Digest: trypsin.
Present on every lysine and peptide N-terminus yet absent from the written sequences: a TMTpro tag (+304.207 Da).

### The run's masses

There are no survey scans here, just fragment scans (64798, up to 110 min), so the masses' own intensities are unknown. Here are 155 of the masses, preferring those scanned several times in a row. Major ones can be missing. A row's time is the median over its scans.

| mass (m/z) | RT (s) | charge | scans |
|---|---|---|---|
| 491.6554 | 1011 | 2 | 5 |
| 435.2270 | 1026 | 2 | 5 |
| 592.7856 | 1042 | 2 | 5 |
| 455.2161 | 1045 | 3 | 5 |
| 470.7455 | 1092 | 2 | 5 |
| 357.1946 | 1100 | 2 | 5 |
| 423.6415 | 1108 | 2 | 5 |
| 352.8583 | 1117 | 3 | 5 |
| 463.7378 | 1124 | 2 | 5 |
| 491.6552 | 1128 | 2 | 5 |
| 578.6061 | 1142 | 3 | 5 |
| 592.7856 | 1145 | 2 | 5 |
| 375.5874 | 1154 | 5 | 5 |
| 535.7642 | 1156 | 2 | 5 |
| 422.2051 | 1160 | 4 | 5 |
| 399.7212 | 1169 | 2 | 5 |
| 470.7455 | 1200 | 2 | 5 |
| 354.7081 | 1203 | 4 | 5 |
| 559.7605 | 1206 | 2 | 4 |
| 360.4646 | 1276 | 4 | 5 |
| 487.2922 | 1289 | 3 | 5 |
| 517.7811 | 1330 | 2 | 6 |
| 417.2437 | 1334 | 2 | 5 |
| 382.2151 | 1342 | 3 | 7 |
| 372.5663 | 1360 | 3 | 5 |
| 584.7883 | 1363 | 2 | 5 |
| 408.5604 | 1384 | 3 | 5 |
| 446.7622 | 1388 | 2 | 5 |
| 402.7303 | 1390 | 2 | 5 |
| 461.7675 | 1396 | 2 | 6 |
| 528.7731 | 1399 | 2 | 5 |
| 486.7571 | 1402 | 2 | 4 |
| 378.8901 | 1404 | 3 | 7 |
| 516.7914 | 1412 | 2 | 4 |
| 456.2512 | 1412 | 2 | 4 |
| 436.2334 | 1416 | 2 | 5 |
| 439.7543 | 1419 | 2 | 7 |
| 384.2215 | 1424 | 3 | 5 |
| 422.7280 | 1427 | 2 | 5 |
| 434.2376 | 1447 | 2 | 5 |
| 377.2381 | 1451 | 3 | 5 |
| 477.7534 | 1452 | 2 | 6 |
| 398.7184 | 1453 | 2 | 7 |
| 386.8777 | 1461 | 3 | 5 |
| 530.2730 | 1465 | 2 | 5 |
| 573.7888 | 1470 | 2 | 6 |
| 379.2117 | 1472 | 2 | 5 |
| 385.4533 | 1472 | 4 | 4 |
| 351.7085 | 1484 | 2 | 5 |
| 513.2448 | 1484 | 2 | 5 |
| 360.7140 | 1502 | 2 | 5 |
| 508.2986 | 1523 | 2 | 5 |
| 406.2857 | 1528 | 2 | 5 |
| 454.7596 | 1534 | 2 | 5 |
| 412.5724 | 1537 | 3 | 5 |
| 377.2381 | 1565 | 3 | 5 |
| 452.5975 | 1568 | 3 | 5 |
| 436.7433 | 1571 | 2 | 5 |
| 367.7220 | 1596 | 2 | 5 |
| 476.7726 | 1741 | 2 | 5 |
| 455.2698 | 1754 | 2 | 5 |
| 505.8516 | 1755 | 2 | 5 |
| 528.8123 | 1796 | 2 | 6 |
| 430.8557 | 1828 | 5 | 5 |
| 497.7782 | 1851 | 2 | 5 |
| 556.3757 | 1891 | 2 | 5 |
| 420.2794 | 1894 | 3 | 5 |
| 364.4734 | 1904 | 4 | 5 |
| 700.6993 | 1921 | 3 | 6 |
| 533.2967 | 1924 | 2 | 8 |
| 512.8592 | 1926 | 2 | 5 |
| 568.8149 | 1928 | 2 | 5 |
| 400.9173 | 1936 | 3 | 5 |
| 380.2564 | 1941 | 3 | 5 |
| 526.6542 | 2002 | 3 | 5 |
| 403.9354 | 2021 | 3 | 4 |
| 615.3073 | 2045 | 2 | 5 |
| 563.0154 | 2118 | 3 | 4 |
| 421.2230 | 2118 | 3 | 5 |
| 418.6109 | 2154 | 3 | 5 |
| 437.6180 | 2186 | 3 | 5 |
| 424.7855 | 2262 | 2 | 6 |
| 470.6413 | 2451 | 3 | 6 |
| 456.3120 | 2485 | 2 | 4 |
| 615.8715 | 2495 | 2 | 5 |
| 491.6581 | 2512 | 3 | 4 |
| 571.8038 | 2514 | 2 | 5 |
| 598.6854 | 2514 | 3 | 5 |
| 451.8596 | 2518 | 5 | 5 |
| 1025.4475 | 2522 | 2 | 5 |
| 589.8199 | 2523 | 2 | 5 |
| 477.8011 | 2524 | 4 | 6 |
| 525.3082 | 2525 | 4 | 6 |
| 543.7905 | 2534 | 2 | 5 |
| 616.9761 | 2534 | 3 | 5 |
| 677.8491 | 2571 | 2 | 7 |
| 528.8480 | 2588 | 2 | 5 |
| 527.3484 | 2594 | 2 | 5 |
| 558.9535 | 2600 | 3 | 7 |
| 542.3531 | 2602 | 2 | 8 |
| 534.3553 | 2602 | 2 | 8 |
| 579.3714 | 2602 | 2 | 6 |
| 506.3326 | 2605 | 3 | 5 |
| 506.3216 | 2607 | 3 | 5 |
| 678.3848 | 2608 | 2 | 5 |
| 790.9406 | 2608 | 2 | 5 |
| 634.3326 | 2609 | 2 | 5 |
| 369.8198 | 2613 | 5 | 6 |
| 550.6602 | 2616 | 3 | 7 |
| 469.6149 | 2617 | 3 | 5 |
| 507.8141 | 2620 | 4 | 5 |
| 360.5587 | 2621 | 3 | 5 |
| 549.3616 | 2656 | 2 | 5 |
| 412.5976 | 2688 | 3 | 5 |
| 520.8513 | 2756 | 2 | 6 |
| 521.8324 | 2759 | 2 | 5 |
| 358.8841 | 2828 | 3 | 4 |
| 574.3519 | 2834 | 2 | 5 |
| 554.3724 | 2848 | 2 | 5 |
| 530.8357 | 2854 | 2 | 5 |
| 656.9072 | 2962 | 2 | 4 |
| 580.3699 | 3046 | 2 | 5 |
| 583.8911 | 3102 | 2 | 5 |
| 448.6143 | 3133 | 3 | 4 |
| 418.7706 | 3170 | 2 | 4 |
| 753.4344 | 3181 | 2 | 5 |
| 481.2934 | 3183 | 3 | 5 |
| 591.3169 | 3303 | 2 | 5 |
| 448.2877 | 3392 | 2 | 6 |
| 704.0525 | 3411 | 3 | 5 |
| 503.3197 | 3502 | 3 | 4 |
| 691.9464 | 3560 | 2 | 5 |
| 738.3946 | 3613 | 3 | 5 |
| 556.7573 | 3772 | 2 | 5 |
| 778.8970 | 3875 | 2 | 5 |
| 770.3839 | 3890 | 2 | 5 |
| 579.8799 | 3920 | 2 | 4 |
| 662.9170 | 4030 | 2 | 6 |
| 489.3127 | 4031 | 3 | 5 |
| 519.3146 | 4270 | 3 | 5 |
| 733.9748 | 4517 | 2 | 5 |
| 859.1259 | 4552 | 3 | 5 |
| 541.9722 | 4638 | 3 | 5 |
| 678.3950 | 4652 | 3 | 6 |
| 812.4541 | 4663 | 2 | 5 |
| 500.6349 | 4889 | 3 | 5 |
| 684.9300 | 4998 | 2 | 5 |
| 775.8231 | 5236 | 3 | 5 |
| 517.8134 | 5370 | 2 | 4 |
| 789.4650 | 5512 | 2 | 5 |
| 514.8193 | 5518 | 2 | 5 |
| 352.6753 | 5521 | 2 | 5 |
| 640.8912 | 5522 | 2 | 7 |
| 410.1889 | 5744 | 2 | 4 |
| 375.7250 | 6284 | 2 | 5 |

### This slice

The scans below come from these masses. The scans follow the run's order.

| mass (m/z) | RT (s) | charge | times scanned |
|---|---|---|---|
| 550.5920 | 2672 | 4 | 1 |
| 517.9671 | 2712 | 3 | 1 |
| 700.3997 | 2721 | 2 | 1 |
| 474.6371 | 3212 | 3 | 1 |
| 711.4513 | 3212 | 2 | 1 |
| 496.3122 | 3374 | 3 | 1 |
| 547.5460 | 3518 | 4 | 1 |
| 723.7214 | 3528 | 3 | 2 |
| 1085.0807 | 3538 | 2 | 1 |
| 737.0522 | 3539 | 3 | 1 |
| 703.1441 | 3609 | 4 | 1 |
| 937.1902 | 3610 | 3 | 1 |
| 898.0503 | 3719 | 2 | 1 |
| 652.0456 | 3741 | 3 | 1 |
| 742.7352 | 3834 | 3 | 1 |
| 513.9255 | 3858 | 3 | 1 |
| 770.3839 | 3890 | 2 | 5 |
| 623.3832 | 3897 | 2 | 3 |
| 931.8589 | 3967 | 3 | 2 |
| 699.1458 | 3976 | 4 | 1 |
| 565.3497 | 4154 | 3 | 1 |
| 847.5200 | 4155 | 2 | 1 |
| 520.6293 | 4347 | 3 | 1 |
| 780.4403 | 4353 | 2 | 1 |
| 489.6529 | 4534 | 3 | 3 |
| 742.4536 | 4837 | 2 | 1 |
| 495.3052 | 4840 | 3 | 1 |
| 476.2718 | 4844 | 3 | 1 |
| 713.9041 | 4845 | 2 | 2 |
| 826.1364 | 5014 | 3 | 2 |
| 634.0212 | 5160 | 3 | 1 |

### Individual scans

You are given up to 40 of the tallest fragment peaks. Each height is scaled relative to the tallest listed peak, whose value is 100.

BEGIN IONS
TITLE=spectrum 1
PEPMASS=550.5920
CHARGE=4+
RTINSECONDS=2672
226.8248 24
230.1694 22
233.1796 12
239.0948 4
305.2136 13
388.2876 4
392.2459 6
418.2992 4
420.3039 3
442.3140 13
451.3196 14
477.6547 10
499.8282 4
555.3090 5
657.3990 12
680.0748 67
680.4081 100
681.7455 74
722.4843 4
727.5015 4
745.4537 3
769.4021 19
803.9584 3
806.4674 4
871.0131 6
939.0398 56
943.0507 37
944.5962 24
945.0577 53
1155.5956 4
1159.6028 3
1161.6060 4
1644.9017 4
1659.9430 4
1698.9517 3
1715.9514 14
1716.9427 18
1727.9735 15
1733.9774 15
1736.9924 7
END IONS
Candidate sequences: {"SYVDKDKK": 0.90}
Identified fragments:
305.2136 → cleaved tag
392.2459 → b1
442.3140 → y2²⁺
451.3196 → y1
477.6547 → y4³⁺
499.8282 → y3²⁺
555.3090 → b2
769.4021 → b4

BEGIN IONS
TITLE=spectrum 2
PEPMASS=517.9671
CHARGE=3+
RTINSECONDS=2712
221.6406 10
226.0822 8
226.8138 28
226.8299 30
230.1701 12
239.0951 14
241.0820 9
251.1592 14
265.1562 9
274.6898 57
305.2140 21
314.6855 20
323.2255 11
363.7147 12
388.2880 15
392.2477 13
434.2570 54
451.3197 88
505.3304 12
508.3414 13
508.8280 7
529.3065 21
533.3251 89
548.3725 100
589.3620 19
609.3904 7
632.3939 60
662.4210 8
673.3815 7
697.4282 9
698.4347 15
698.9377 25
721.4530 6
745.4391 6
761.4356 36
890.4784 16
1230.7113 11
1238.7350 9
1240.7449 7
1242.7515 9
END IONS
Candidate sequences: {"EVVEENPK": 0.99}
Identified fragments:
274.6898 → y2²⁺
305.2140 → cleaved tag
434.2570 → b1
451.3197 → y1
505.3304 → a2
533.3251 → b2
548.3725 → y2
632.3939 → b3
662.4210 → y3
761.4356 → b4
890.4784 → b5

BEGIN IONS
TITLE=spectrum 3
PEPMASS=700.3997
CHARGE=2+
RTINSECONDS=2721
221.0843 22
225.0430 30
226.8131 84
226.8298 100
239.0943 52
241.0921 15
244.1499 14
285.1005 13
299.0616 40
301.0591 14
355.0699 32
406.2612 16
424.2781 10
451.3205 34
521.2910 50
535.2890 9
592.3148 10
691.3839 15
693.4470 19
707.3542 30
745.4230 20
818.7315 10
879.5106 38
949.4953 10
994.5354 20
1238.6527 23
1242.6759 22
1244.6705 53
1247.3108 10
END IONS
Candidate sequences: {"TN(deam)ADLEK": 0.99}
Identified fragments:
406.2612 → b1
451.3205 → y1
521.2910 → b2
691.3839 → parent-H2O²⁺
693.4470 → y3
707.3542 → b4
879.5106 → y5
949.4953 → b6
994.5354 → y6

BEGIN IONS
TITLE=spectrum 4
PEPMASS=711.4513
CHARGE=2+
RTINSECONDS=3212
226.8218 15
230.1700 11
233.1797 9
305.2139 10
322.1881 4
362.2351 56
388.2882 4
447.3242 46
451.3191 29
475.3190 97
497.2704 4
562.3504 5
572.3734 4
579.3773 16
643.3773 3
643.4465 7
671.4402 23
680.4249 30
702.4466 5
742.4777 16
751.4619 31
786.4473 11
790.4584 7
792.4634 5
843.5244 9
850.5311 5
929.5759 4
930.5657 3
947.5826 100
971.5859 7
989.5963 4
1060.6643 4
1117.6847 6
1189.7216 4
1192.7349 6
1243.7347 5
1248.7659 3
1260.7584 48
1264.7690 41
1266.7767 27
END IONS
Candidate sequences: {"GIPVATQK": 0.99}
Identified fragments:
305.2139 → cleaved tag
362.2351 → b1
447.3242 → a2
451.3191 → y1
475.3190 → b2
497.2704 → int(PVATQ)
562.3504 → y2-NH3
572.3734 → b3
579.3773 → y2
643.4465 → a4
671.4402 → b4
680.4249 → y3
702.4466 → parent-H2O²⁺
742.4777 → b5
751.4619 → y4
843.5244 → b6
850.5311 → y5
929.5759 → y6-H2O
947.5826 → y6
971.5859 → b7
1060.6643 → y7

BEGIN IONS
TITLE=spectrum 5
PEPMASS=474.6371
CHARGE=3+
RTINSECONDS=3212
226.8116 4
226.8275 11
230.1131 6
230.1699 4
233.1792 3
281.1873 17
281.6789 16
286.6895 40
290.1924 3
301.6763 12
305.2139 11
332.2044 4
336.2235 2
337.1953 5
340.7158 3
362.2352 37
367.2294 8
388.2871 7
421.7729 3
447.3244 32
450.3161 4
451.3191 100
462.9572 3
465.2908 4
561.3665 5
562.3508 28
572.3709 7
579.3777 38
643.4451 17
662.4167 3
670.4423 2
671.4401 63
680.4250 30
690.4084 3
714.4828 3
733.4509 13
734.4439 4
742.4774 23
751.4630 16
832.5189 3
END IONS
Same neutral mass as scan 4, at another charge and at about the same time. The peaks in common include that scan's b1, b3, b4, b5, y1, y2, y3 and y4.
Candidate sequences: {"GIPVATQK": 0.99}
Identified fragments:
230.1131 → int(TQ)
281.6789 → y2-NH3²⁺
290.1924 → y2²⁺
305.2139 → cleaved tag
332.2044 → y3-NH3²⁺
340.7158 → y3²⁺
362.2352 → b1
367.2294 → y4-H2O²⁺
447.3244 → a2
451.3191 → y1
465.2908 → y6-H2O²⁺
561.3665 → y2-H2O
562.3508 → y2-NH3
572.3709 → b3
579.3777 → y2
643.4451 → a4
662.4167 → y3-H2O
671.4401 → b4
680.4250 → y3
714.4828 → a5
733.4509 → y4-H2O
742.4774 → b5
751.4630 → y4
832.5189 → y5-H2O

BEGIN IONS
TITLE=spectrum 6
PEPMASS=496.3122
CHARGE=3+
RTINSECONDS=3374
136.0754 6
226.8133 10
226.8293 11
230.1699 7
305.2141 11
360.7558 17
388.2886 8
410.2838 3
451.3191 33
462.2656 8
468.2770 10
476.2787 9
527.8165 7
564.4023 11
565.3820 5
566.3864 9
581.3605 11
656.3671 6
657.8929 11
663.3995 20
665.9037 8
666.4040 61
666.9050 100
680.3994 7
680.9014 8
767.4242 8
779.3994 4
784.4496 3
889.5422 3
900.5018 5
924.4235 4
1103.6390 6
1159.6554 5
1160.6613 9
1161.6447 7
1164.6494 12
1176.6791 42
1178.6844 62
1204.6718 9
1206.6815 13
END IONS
Candidate sequences: {"YLADRLK": 0.98}
Identified fragments:
136.0754 → Y immonium
305.2141 → cleaved tag
360.7558 → y3²⁺
451.3191 → y1
462.2656 → b5²⁺
468.2770 → b1
564.4023 → y2
581.3605 → b2
767.4242 → b4
889.5422 → y5-NH3

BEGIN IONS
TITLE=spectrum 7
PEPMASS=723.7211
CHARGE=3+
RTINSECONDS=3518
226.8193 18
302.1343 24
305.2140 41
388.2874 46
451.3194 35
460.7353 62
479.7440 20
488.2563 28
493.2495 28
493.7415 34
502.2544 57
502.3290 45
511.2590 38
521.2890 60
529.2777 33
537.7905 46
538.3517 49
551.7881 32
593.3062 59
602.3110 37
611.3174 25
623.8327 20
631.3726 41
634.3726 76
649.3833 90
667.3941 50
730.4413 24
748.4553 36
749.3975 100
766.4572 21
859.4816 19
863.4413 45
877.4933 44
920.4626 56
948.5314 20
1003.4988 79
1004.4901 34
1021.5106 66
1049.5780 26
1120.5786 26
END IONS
Candidate sequences: {"SELDNGTVTAEVE(-h2o)SK": 0.65, "SELDNGTVTAE(-h2o)VESK": 0.25}
Same sequence; the site is what is uncertain.
Identified fragments, assuming the first:
302.1343 → int(TAE)
305.2140 → cleaved tag
451.3194 → y1
521.2890 → b2
538.3517 → y2
593.3062 → y14³⁺
631.3726 → y3-H2O
634.3726 → b3
649.3833 → y3
730.4413 → y4-H2O
748.4553 → y4
749.3975 → b4
859.4816 → y5-H2O
863.4413 → b5
877.4933 → y5
920.4626 → b6
948.5314 → y6
1003.4988 → b7-H2O
1004.4901 → b7-NH3
1021.5106 → b7
1049.5780 → y7
1120.5786 → b8

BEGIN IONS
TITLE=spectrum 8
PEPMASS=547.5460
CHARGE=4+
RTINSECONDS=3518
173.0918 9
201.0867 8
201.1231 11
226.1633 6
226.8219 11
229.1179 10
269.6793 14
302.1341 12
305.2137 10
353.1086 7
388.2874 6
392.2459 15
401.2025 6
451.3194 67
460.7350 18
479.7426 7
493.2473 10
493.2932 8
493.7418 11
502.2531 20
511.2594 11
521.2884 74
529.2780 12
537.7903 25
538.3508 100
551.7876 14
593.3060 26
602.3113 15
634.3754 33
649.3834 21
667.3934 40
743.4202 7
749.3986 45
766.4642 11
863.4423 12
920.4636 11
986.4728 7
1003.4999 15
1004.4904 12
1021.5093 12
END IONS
Candidate sequences: {"SELDNGTVTAEVESK": 0.99}
Identified fragments:
173.0918 → int(TA)
201.0867 → int(AE)
201.1231 → int(TV)
226.1633 → y1²⁺
229.1179 → int(LD)
269.6793 → y2²⁺
302.1341 → int(TAE)
305.2137 → cleaved tag
392.2459 → b1
401.2025 → int(VTAE)
451.3194 → y1
493.2932 → a2
521.2884 → b2
538.3508 → y2
634.3754 → b3
649.3834 → y3-H2O
667.3934 → y3
749.3986 → b4
766.4642 → y4
863.4423 → b5
920.4636 → b6
1003.4999 → b7-H2O
1004.4904 → b7-NH3
1021.5093 → b7

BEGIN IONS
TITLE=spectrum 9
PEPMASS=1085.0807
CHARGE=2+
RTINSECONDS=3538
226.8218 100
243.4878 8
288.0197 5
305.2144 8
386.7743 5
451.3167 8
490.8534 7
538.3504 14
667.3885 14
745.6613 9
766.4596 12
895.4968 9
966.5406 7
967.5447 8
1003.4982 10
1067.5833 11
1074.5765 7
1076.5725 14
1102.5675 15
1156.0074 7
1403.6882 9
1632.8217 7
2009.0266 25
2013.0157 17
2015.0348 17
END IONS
Candidate sequences: {"SELD(-h2o)NGTVTAEVESK": 0.35, "SELDNGT(-h2o)VTAEVESK": 0.25, "S(-h2o)ELDNGTVTAEVESK": 0.15, "SE(-h2o)LDNGTVTAEVESK": 0.15}
Same sequence; the site is what is uncertain.
Identified fragments, assuming the first:
305.2144 → cleaved tag
451.3167 → y1
538.3504 → y2
667.3885 → y3
766.4596 → y4
895.4968 → y5
966.5406 → y6
967.5447 → y6+i
1003.4982 → b7
1067.5833 → y7
1074.5765 → a8
1076.5725 → parent-NH3²⁺
1102.5675 → b8
1403.6882 → b11

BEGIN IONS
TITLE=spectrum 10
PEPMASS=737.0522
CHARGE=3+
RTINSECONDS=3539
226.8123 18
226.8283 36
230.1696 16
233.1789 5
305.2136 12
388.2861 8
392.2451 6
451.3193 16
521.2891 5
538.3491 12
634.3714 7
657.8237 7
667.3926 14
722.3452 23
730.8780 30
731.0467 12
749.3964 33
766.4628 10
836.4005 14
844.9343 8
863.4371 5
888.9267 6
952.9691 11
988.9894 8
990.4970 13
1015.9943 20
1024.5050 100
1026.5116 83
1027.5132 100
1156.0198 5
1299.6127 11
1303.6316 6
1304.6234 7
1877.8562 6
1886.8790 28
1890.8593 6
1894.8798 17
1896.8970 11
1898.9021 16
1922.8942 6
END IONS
Relative to scan 8, this peptide measures about 21.98 Da heavier. The peaks in common include that scan's b2, b3, b4, b5, y1, y2, y3 and y4.
Candidate sequences: {"SELDNGTVTAEVESK with a sodium ion in place of a proton (+21.982 Da) (unlocalised)": 0.90}
Identified fragments:
305.2136 → cleaved tag
392.2451 → b1
451.3193 → y1
521.2891 → b2
538.3491 → y2
634.3714 → b3
667.3926 → y3
730.8780 → y11²⁺
731.0467 → parent-H2O³⁺
749.3964 → b4
766.4628 → y4
844.9343 → y13²⁺
863.4371 → b5

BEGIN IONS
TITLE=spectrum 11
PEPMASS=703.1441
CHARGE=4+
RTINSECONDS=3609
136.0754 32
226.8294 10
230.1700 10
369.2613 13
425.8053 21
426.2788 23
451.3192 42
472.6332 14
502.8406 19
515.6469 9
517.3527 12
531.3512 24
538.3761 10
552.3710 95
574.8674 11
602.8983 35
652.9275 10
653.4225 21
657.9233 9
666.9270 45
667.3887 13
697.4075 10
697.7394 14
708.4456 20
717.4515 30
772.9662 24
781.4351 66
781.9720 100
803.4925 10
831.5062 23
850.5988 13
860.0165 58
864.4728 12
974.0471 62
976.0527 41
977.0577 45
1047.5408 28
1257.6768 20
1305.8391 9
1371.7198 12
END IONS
Candidate sequences: {"KLPGVTQTEVGYM(ox)GGDTK": 0.99}
Identified fragments:
136.0754 → Y immonium
369.2613 → b1²⁺
425.8053 → b2²⁺
451.3192 → y1
502.8406 → b4²⁺
552.3710 → y2
602.8983 → b6²⁺
657.9233 → b7-H2O²⁺
666.9270 → b7²⁺
667.3887 → y3
708.4456 → b8-H2O²⁺
717.4515 → b8²⁺
772.9662 → b9-H2O²⁺
781.4351 → y5
781.9720 → b9²⁺
831.5062 → b10²⁺
850.5988 → b2
860.0165 → b11²⁺
864.4728 → y6-CH4SO

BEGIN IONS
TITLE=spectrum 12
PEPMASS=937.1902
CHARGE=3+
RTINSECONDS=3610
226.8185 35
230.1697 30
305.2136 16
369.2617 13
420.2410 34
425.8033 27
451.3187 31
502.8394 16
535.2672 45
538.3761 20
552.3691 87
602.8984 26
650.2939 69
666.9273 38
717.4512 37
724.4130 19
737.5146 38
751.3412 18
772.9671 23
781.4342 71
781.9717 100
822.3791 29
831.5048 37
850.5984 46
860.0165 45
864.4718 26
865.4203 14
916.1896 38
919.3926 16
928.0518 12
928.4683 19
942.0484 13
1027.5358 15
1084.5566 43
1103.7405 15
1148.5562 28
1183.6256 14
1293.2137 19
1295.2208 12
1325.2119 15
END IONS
Same neutral mass as scan 11, in a different charge state and at about the same time. The peaks in common include scan 11's b7²⁺, b8²⁺, b9²⁺, b10²⁺, b11²⁺, y1, y2 and y5.
Candidate sequences: {"KLPGVTQTEVGYM(ox)GGDTK": 0.99}
Identified fragments:
305.2136 → cleaved tag
369.2617 → b1²⁺
425.8033 → b2²⁺
451.3187 → y1
502.8394 → b4²⁺
552.3691 → y2
602.8984 → b6²⁺
666.9273 → b7²⁺
717.4512 → b8²⁺
724.4130 → y4
737.5146 → b1
772.9671 → b9-H2O²⁺
781.4342 → y5
781.9717 → b9²⁺
831.5048 → b10²⁺
850.5984 → b2
860.0165 → b11²⁺
864.4718 → y6-CH4SO
928.4683 → y6
1027.5358 → y7-CH4SO
1084.5566 → y8-CH4SO
1103.7405 → b5
1148.5562 → y8
1183.6256 → y9-CH4SO

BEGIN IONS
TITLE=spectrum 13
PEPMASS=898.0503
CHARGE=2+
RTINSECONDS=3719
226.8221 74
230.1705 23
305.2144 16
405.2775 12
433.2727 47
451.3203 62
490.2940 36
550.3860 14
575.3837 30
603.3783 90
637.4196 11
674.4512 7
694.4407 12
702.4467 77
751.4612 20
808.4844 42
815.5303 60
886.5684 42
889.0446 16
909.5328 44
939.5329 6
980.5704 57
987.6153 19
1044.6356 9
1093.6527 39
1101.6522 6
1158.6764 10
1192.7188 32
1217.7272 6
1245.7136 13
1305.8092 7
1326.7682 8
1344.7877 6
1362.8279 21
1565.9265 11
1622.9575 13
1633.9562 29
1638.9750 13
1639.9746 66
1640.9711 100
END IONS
Candidate sequences: {"QGIVLATGGGSVK": 0.99}
Identified fragments:
305.2144 → cleaved tag
405.2775 → a1
433.2727 → b1
451.3203 → y1
490.2940 → b2
550.3860 → y2
575.3837 → a3
603.3783 → b3
637.4196 → y3
674.4512 → a4
694.4407 → y4
702.4467 → b4
751.4612 → y5
808.4844 → y6
815.5303 → b5
886.5684 → b6
889.0446 → parent-H2O²⁺
909.5328 → y7
980.5704 → y8
987.6153 → b7
1044.6356 → b8
1093.6527 → y9
1101.6522 → b9
1158.6764 → b10
1192.7188 → y10
1245.7136 → b11
1305.8092 → y11
1326.7682 → b12-H2O
1344.7877 → b12
1362.8279 → y12

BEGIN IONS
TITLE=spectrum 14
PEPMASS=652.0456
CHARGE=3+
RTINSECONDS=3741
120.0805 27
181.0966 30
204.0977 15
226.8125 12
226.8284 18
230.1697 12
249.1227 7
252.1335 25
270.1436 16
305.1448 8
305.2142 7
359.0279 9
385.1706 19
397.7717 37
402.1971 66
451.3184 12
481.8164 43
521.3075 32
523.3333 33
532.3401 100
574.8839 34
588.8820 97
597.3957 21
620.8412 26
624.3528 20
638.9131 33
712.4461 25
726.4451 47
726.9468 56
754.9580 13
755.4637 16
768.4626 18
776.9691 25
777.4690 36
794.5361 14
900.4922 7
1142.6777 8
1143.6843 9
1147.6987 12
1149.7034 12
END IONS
Candidate sequences: {"GKPATLQFTPTAN": 0.99}
Identified fragments:
120.0805 → F immonium
204.0977 → y2
249.1227 → int(FT)
252.1335 → int(PAT-H2O)
270.1436 → int(PAT)
305.1448 → y3
305.2142 → cleaved tag
385.1706 → y4-NH3
397.7717 → b2²⁺
402.1971 → y4
481.8164 → b4²⁺
523.3333 → b5-H2O²⁺
532.3401 → b5²⁺
588.8820 → b6²⁺
726.4451 → b8²⁺
726.9468 → b8²⁺+i
768.4626 → b9-NH3²⁺
776.9691 → b9²⁺
777.4690 → b9²⁺+i
794.5361 → b2

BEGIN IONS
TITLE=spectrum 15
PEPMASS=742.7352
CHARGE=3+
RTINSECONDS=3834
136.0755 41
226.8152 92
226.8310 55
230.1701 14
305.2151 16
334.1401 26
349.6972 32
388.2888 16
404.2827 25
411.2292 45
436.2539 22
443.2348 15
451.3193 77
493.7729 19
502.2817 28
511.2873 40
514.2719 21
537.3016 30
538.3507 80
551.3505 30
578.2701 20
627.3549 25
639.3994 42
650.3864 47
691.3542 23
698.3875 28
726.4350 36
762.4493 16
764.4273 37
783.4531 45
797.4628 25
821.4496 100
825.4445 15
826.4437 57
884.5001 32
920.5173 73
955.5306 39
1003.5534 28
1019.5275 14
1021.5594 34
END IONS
Candidate sequences: {"MTLNGVTYSATGSTSK": 0.99}
Identified fragments:
136.0755 → Y immonium
305.2151 → cleaved tag
436.2539 → b1
451.3193 → y1
537.3016 → b2
538.3507 → y2
639.3994 → y3
650.3864 → b3
726.4350 → y4
764.4273 → b4
783.4531 → y5
821.4496 → b5
884.5001 → y6
920.5173 → b6
955.5306 → y7
1003.5534 → b7-H2O
1021.5594 → b7
Probable co-eluting peptide: VFM(ox)QPASEGTGIIAGGAM(ox)R (3+, m/z 743.72): b2 551.3505, y6 578.2701, y7 691.3542, b3 698.3875, b4 826.4437, y11 1019.5275

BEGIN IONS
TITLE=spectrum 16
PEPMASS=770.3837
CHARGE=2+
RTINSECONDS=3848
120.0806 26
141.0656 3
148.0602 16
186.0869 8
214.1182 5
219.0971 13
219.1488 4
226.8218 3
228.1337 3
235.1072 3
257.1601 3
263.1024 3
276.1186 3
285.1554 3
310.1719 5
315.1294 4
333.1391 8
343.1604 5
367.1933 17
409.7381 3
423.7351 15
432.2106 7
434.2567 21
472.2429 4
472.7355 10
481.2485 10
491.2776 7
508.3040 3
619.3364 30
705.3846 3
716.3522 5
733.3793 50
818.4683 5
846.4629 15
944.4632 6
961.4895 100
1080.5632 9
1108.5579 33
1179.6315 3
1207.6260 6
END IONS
Candidate sequences: {"EGQNLDFVGGAE": 0.99}
Identified fragments:
120.0806 → F immonium
148.0602 → y1
186.0869 → int(GQ)
214.1182 → int(VGG)
219.0971 → y2
228.1337 → int(NL)
235.1072 → int(DF-CO)
263.1024 → int(DF)
276.1186 → y3
285.1554 → int(VGGA)
315.1294 → y4-H2O
333.1391 → y4
343.1604 → int(NLD)
432.2106 → y5
434.2567 → b1
491.2776 → b2
619.3364 → b3
705.3846 → a4
716.3522 → b4-NH3
733.3793 → b4
818.4683 → a5
846.4629 → b5
944.4632 → b6-NH3
961.4895 → b6
1080.5632 → a7
1108.5579 → b7
1179.6315 → a8
1207.6260 → b8

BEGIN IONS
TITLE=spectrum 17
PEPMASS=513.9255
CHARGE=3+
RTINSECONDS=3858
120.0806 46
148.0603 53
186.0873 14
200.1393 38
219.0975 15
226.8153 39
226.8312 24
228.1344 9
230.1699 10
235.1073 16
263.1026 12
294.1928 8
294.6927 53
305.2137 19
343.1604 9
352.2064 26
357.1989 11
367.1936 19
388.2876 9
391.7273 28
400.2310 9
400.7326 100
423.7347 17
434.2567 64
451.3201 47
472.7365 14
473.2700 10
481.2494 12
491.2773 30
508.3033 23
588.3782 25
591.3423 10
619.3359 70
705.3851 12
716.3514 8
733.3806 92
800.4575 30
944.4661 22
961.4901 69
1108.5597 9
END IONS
The same neutral mass as scan 16, at another charge and at about the same time. Shared peaks include scan 16's b1, b2, b3, b4, b6, b7, y1 and y2.
Candidate sequences: {"EGQNLDFVGGAE": 0.99}
Identified fragments:
120.0806 → F immonium
148.0603 → y1
186.0873 → int(GQ)
200.1393 → int(NL-CO)
219.0975 → y2
228.1344 → int(NL)
235.1073 → int(DF-CO)
263.1026 → int(DF)
305.2137 → cleaved tag
343.1604 → int(NLD)
434.2567 → b1
473.2700 → b2-H2O
491.2773 → b2
591.3423 → a3
619.3359 → b3
705.3851 → a4
716.3514 → b4-NH3
733.3806 → b4
944.4661 → b6-NH3
961.4901 → b6
1108.5597 → b7

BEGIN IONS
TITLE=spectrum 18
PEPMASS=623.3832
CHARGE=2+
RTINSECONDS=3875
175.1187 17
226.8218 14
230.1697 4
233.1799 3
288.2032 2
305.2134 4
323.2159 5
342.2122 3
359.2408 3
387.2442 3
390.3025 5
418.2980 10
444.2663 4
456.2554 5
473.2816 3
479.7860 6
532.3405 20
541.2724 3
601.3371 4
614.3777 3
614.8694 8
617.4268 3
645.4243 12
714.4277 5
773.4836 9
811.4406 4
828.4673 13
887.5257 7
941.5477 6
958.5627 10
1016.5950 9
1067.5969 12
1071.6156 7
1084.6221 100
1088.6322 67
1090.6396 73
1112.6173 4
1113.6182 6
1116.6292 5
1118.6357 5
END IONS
Candidate sequences: {"LNIQNALR": 0.99}
Identified fragments:
175.1187 → y1
288.2032 → y2
305.2134 → cleaved tag
342.2122 → y3-NH3
359.2408 → y3
390.3025 → a1
418.2980 → b1
456.2554 → y4-NH3
473.2816 → y4
532.3405 → b2
601.3371 → y5
614.3777 → parent-H2O²⁺
614.8694 → parent-NH3²⁺
617.4268 → a3
645.4243 → b3
714.4277 → y6
773.4836 → b4
811.4406 → y7-NH3
828.4673 → y7
887.5257 → b5
958.5627 → b6

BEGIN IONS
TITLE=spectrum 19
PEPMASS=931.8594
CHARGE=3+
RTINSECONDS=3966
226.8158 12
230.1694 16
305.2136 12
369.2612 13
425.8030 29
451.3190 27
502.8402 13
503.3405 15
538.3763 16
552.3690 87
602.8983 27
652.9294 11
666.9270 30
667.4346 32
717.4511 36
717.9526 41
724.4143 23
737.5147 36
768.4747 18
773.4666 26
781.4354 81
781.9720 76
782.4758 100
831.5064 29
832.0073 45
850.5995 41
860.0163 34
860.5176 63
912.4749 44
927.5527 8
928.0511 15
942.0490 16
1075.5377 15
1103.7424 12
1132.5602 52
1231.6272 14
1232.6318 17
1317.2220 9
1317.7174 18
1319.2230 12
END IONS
Relative to scan 11, the neutral mass is about 15.99 Da lighter. Recurring here: that scan's b7²⁺, b8²⁺, b9²⁺, b10²⁺, b11²⁺, y1, y2 and y5.
Candidate sequences: {"KLPGVTQTEVGYMGGDTK": 0.99}
Identified fragments:
305.2136 → cleaved tag
369.2612 → b1²⁺
425.8030 → b2²⁺
451.3190 → y1
502.8402 → b4²⁺
503.3405 → b4²⁺+i
552.3690 → y2
602.8983 → b6²⁺
666.9270 → b7²⁺
667.4346 → b7²⁺+i
717.4511 → b8²⁺
717.9526 → b8²⁺+i
724.4143 → y4
737.5147 → b1
781.4354 → y5
781.9720 → b9²⁺
782.4758 → b9²⁺+i
831.5064 → b10²⁺
832.0073 → b10²⁺+i
850.5995 → b2
860.0163 → b11²⁺
860.5176 → b11²⁺+i
912.4749 → y6
1075.5377 → y7
1103.7424 → b5
1132.5602 → y8
1231.6272 → y9
1232.6318 → y9+i

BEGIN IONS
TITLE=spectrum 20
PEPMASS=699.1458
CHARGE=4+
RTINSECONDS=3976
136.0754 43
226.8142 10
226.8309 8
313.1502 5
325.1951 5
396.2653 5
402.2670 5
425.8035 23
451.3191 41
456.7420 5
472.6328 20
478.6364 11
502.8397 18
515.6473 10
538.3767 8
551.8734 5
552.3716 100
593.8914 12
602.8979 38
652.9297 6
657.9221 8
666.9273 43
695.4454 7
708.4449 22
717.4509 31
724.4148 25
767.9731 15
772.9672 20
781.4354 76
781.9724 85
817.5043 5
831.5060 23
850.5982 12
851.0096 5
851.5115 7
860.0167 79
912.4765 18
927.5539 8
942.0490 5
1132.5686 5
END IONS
The same neutral mass as scan 19, at another charge and at about the same time. The peaks in common include that scan's b10²⁺, b11²⁺, y1, y2, y4, y5, y6 and y8.
Candidate sequences: {"KLPGVTQTEVGYMGGDTK": 0.99}
Identified fragments:
136.0754 → Y immonium
325.1951 → y3-H2O²⁺
425.8035 → b2²⁺
451.3191 → y1
456.7420 → y6²⁺
502.8397 → b4²⁺
552.3716 → y2
593.8914 → b6-H2O²⁺
602.8979 → b6²⁺
657.9221 → b7-H2O²⁺
666.9273 → b7²⁺
708.4449 → b8-H2O²⁺
717.4509 → b8²⁺
724.4148 → y4
772.9672 → b9-H2O²⁺
781.4354 → y5
781.9724 → b9²⁺
831.5060 → b10²⁺
850.5982 → b2
851.0096 → b11-H2O²⁺
851.5115 → b11-NH3²⁺
860.0167 → b11²⁺
912.4765 → y6
1132.5686 → y8

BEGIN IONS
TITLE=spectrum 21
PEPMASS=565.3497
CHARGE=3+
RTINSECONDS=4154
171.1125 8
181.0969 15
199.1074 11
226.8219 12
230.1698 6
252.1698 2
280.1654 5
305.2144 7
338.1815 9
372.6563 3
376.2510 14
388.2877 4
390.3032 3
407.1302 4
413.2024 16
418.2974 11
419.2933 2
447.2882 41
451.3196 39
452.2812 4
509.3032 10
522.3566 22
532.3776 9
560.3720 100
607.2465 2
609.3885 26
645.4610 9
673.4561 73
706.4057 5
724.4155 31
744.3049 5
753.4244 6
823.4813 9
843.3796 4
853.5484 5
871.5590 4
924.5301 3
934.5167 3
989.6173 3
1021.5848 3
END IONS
Candidate sequences: {"AALIPTVDSAK": 0.99}
Identified fragments:
171.1125 → int(PT-CO)
181.0969 → int(PT-H2O)
199.1074 → int(PT)
305.2144 → cleaved tag
376.2510 → b1
413.2024 → int(PTVD)
419.2933 → a2
447.2882 → b2
451.3196 → y1
522.3566 → y2
532.3776 → a3
560.3720 → b3
609.3885 → y3
645.4610 → a4
673.4561 → b4
706.4057 → y4-H2O
724.4155 → y4
823.4813 → y5
853.5484 → b6-H2O
871.5590 → b6
924.5301 → y6
1021.5848 → y7

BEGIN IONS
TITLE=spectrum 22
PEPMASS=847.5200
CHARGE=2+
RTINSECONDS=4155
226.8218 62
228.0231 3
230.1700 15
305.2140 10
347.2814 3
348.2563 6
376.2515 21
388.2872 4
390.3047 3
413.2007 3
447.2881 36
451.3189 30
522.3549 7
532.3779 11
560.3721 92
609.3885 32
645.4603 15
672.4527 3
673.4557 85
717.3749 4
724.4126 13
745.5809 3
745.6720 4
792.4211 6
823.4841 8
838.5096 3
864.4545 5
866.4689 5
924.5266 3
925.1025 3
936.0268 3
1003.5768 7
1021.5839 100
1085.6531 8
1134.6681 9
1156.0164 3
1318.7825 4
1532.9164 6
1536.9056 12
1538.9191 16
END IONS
The same neutral mass as scan 21, in a different charge state and at about the same time. Shared peaks include that scan's b4, y1, y2, y3, y4, y5, y6 and y7.
Candidate sequences: {"AALIPTVDSAK": 0.99}
Identified fragments:
305.2140 → cleaved tag
348.2563 → a1
376.2515 → b1
413.2007 → int(PTVD)
447.2881 → b2
451.3189 → y1
522.3549 → y2
532.3779 → a3
560.3721 → b3
609.3885 → y3
645.4603 → a4
673.4557 → b4
724.4126 → y4
823.4841 → y5
838.5096 → parent-H2O²⁺
924.5266 → y6
1003.5768 → y7-H2O
1021.5839 → y7
1085.6531 → b8
1134.6681 → y8
1318.7825 → y10

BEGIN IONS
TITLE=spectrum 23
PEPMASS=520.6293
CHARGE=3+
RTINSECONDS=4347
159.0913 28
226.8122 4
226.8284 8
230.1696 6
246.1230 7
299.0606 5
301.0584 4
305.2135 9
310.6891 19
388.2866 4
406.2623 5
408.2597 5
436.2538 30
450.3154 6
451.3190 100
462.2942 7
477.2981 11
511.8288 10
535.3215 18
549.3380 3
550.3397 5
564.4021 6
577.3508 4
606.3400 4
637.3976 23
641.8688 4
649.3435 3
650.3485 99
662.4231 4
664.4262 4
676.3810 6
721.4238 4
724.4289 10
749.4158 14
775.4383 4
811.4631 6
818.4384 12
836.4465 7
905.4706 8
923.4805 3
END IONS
Candidate sequences: {"MVDVSSWK": 0.99}
Identified fragments:
159.0913 → W immonium
305.2135 → cleaved tag
310.6891 → y2-NH3²⁺
408.2597 → a1
436.2538 → b1
451.3190 → y1
535.3215 → b2
637.3976 → y2
650.3485 → b3
721.4238 → a4
724.4289 → y3
749.4158 → b4
811.4631 → y4
818.4384 → b5-H2O
836.4465 → b5
905.4706 → b6-H2O
923.4805 → b6

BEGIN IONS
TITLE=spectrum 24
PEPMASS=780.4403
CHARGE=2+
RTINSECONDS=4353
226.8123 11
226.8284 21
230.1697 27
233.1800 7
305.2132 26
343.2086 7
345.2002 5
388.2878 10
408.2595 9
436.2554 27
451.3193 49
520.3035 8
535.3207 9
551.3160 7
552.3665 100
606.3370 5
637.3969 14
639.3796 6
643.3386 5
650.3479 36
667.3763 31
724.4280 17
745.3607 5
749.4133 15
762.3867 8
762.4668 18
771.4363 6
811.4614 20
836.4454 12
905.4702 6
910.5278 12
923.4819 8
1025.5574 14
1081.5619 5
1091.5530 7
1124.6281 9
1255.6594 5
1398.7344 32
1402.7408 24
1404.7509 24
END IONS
The same neutral mass as scan 23, in a different charge state and at about the same time. The peaks in common include scan 23's b3, b4, b5, b6, y1, y2, y3 and y4.
Candidate sequences: {"MVDVSSWK": 0.99}
Identified fragments:
305.2132 → cleaved tag
408.2595 → a1
436.2554 → b1
451.3193 → y1
535.3207 → b2
637.3969 → y2
650.3479 → b3
724.4280 → y3
749.4133 → b4
771.4363 → parent-H2O²⁺
811.4614 → y4
836.4454 → b5
905.4702 → b6-H2O
910.5278 → y5
923.4819 → b6
1025.5574 → y6
1091.5530 → b7-H2O
1124.6281 → y7

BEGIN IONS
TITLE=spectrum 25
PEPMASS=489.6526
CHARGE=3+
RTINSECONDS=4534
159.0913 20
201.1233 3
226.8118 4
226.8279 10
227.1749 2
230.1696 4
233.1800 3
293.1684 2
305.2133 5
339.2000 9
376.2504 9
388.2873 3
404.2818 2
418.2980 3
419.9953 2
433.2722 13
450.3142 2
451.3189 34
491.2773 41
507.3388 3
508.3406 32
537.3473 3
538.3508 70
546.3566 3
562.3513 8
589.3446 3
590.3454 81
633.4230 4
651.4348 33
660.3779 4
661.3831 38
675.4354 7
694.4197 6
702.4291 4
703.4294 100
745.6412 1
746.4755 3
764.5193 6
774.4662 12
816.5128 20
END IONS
Candidate sequences: {"ADVLILSK": 0.99}
Identified fragments:
201.1233 → int(LS)
227.1749 → int(LI)
305.2133 → cleaved tag
376.2504 → b1
451.3189 → y1
491.2773 → b2
537.3473 → y7-H2O²⁺
538.3508 → y2
546.3566 → y7²⁺
562.3513 → a3
590.3454 → b3
633.4230 → y3-H2O
651.4348 → y3
675.4354 → a4
703.4294 → b4
764.5193 → y4
816.5128 → b5

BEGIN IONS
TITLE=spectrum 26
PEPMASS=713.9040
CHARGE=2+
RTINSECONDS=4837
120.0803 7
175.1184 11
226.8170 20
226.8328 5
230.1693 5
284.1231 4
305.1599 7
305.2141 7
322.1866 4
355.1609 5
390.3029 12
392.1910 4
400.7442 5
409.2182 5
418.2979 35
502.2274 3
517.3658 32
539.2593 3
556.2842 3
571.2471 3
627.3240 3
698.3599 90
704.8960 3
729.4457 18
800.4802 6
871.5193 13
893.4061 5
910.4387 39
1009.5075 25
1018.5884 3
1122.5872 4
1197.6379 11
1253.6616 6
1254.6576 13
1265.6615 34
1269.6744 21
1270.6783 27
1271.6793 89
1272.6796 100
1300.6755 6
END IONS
Candidate sequences: {"IVPDAAFSFR": 0.50, "LVPDAAFSFR": 0.50}
The sequence fits with Ile and with Leu.
Identified fragments, assuming the first:
120.0803 → F immonium
175.1184 → y1
284.1231 → int(PDA)
305.1599 → y2-NH3
305.2141 → cleaved tag
322.1866 → y2
355.1609 → int(PDAA)
390.3029 → a1
392.1910 → y3-NH3
409.2182 → y3
418.2979 → b1
502.2274 → int(PDAAF)
517.3658 → b2
539.2593 → y4-NH3
556.2842 → y4
627.3240 → y5
698.3599 → y6
704.8960 → parent-H2O²⁺
729.4457 → b4
800.4802 → b5
871.5193 → b6
893.4061 → y8-NH3
910.4387 → y8
1009.5075 → y9
1018.5884 → b7

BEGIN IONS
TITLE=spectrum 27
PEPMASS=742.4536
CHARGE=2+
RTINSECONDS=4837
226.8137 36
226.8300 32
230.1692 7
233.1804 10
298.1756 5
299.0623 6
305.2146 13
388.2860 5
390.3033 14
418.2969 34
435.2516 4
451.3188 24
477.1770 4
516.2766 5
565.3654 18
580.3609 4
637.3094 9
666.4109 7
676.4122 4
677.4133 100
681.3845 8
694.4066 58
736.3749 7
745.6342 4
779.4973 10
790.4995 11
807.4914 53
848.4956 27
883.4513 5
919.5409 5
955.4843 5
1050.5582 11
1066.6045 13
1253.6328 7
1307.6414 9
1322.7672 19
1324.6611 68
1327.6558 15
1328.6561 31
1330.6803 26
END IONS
Candidate sequences: {"LFEIPEK": 0.99}
Identified fragments:
305.2146 → cleaved tag
390.3033 → a1
418.2969 → b1
451.3188 → y1
565.3654 → b2
580.3609 → y2
666.4109 → a3
677.4133 → y3
694.4066 → b3
779.4973 → a4
790.4995 → y4
807.4914 → b4
919.5409 → y5
1066.6045 → y6

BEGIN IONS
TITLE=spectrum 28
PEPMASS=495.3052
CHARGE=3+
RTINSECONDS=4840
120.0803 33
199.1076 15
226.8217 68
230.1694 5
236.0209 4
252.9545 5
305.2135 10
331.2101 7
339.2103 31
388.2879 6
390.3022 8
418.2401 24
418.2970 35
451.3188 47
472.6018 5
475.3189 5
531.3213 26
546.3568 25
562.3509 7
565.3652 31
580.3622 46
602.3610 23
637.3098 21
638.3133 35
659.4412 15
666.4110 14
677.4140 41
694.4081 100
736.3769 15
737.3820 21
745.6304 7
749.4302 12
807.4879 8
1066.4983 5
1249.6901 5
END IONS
Same neutral mass as scan 27, in a different charge state and at about the same time. The peaks in common include scan 27's b1, b2, b3, b4, y1, y2 and y3.
Candidate sequences: {"LFEIPEK": 0.99}
Identified fragments:
120.0803 → F immonium
305.2135 → cleaved tag
339.2103 → y3²⁺
390.3022 → a1
418.2970 → b1
451.3188 → y1
562.3509 → y2-H2O
565.3652 → b2
580.3622 → y2
666.4110 → a3
677.4140 → y3
694.4081 → b3
807.4879 → b4
Probable co-eluting peptide: MSDVFALSVGR (3+, m/z 495.94): y3 331.2101, y4 418.2401, y5 531.3213, y6 602.3610, b3 638.3133, b4 737.3820, y7 749.4302

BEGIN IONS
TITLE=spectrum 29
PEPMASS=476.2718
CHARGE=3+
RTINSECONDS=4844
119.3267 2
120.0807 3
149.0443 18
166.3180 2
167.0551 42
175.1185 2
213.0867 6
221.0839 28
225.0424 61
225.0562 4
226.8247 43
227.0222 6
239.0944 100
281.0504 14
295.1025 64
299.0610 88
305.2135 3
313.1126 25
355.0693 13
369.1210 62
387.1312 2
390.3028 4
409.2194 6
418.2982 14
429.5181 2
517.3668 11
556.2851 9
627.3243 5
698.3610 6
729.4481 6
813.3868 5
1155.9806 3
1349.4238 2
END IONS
Candidate sequences: {"IVPDAAFSFR": 0.45, "LVPDAAFSFR": 0.45}
The sequence fits with Ile and with Leu.
Identified fragments, assuming the first:
120.0807 → F immonium
175.1185 → y1
305.2135 → cleaved tag
390.3028 → a1
409.2194 → y3
418.2982 → b1
517.3668 → b2
556.2851 → y4
627.3243 → y5
698.3610 → y6
729.4481 → b4
813.3868 → y7

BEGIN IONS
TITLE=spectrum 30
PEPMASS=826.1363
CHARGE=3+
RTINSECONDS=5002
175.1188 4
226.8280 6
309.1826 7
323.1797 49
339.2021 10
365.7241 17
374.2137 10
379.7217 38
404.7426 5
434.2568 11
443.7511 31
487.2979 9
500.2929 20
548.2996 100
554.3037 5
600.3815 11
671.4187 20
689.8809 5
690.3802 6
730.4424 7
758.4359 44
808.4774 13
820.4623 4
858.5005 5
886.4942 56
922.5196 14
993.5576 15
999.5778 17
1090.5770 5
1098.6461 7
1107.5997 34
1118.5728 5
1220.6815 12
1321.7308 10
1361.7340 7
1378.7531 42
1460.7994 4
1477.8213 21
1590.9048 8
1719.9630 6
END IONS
Candidate sequences: {"ENPLQIVGTINANHALLAQR": 0.99}
Identified fragments:
175.1188 → y1
339.2021 → int(PLQ)
374.2137 → y3
404.7426 → y7²⁺
434.2568 → b1
487.2979 → y4
548.2996 → b2
554.3037 → y10²⁺
600.3815 → y5
671.4187 → y6
689.8809 → y13²⁺
690.3802 → y13²⁺+i
730.4424 → a4
758.4359 → b4
808.4774 → y7
820.4623 → parent-NH3³⁺
858.5005 → a5
886.4942 → b5
922.5196 → y8
993.5576 → y9
999.5778 → b6
1090.5770 → y10-NH3
1098.6461 → b7
1107.5997 → y10
1220.6815 → y11
1321.7308 → y12
1361.7340 → y13-NH3
1378.7531 → y13
1460.7994 → y14-NH3
1477.8213 → y14
1590.9048 → y15

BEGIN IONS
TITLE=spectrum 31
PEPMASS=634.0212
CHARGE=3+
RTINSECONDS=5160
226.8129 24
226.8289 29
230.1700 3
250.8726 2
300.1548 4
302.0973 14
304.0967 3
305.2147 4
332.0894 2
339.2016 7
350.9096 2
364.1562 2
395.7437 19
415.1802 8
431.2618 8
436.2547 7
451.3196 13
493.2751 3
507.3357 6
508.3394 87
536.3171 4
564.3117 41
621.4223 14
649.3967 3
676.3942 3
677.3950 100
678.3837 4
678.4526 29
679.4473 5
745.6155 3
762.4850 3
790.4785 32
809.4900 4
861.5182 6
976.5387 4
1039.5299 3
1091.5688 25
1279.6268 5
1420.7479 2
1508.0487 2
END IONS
Candidate sequences: {"MGALLADDMGLGK": 0.99}
Identified fragments:
300.1548 → int(LAD)
302.0973 → int(ADD)
304.0967 → int(DMG)
305.2147 → cleaved tag
415.1802 → int(LADD)
436.2547 → b1
451.3196 → y1
493.2751 → b2
508.3394 → y2
536.3171 → a3
564.3117 → b3
621.4223 → y3
649.3967 → a4
677.3950 → b4
678.4526 → y4
762.4850 → a5
790.4785 → b5
809.4900 → y5
861.5182 → b6
976.5387 → b7
1039.5299 → y7
1091.5688 → b8
1279.6268 → b10

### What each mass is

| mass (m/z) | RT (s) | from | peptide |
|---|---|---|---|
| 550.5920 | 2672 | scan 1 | SYVDKDKK |
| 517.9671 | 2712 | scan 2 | EVVEENPK |
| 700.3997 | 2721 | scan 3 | TN(deam)ADLEK |
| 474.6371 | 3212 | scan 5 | GIPVATQK |
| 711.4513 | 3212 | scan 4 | GIPVATQK |
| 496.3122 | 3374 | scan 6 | YLADRLK |
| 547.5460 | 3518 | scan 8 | SELDNGTVTAEVESK |
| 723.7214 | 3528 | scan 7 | SELDNGTVTAEVE(-h2o)SK (site uncertain) |
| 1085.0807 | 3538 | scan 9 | SELD(-h2o)NGTVTAEVESK (site uncertain) |
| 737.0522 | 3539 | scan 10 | SELDNGTVTAEVESK, carrying a sodium ion in place of a proton (+21.982 Da) at an undetermined site |
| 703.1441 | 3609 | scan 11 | KLPGVTQTEVGYM(ox)GGDTK |
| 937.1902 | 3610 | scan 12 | KLPGVTQTEVGYM(ox)GGDTK |
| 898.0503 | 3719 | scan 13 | QGIVLATGGGSVK |
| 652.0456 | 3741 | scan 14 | GKPATLQFTPTAN |
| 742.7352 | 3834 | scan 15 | MTLNGVTYSATGSTSK |
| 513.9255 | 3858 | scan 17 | EGQNLDFVGGAE |
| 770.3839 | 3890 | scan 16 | EGQNLDFVGGAE |
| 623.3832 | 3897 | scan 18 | LNIQNALR |
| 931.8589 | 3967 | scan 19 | KLPGVTQTEVGYMGGDTK |
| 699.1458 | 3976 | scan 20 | KLPGVTQTEVGYMGGDTK |
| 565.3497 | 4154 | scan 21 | AALIPTVDSAK |
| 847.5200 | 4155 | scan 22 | AALIPTVDSAK |
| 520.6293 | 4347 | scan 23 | MVDVSSWK |
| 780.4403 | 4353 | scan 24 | MVDVSSWK |
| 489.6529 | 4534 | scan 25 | ADVLILSK |
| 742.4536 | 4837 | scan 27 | LFEIPEK |
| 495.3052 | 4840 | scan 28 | LFEIPEK |
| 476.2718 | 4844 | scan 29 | IVPDAAFSFR (I or L uncertain) |
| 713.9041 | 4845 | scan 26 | IVPDAAFSFR (I or L uncertain) |
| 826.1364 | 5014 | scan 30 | ENPLQIVGTINANHALLAQR |
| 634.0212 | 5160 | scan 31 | MGALLADDMGLGK |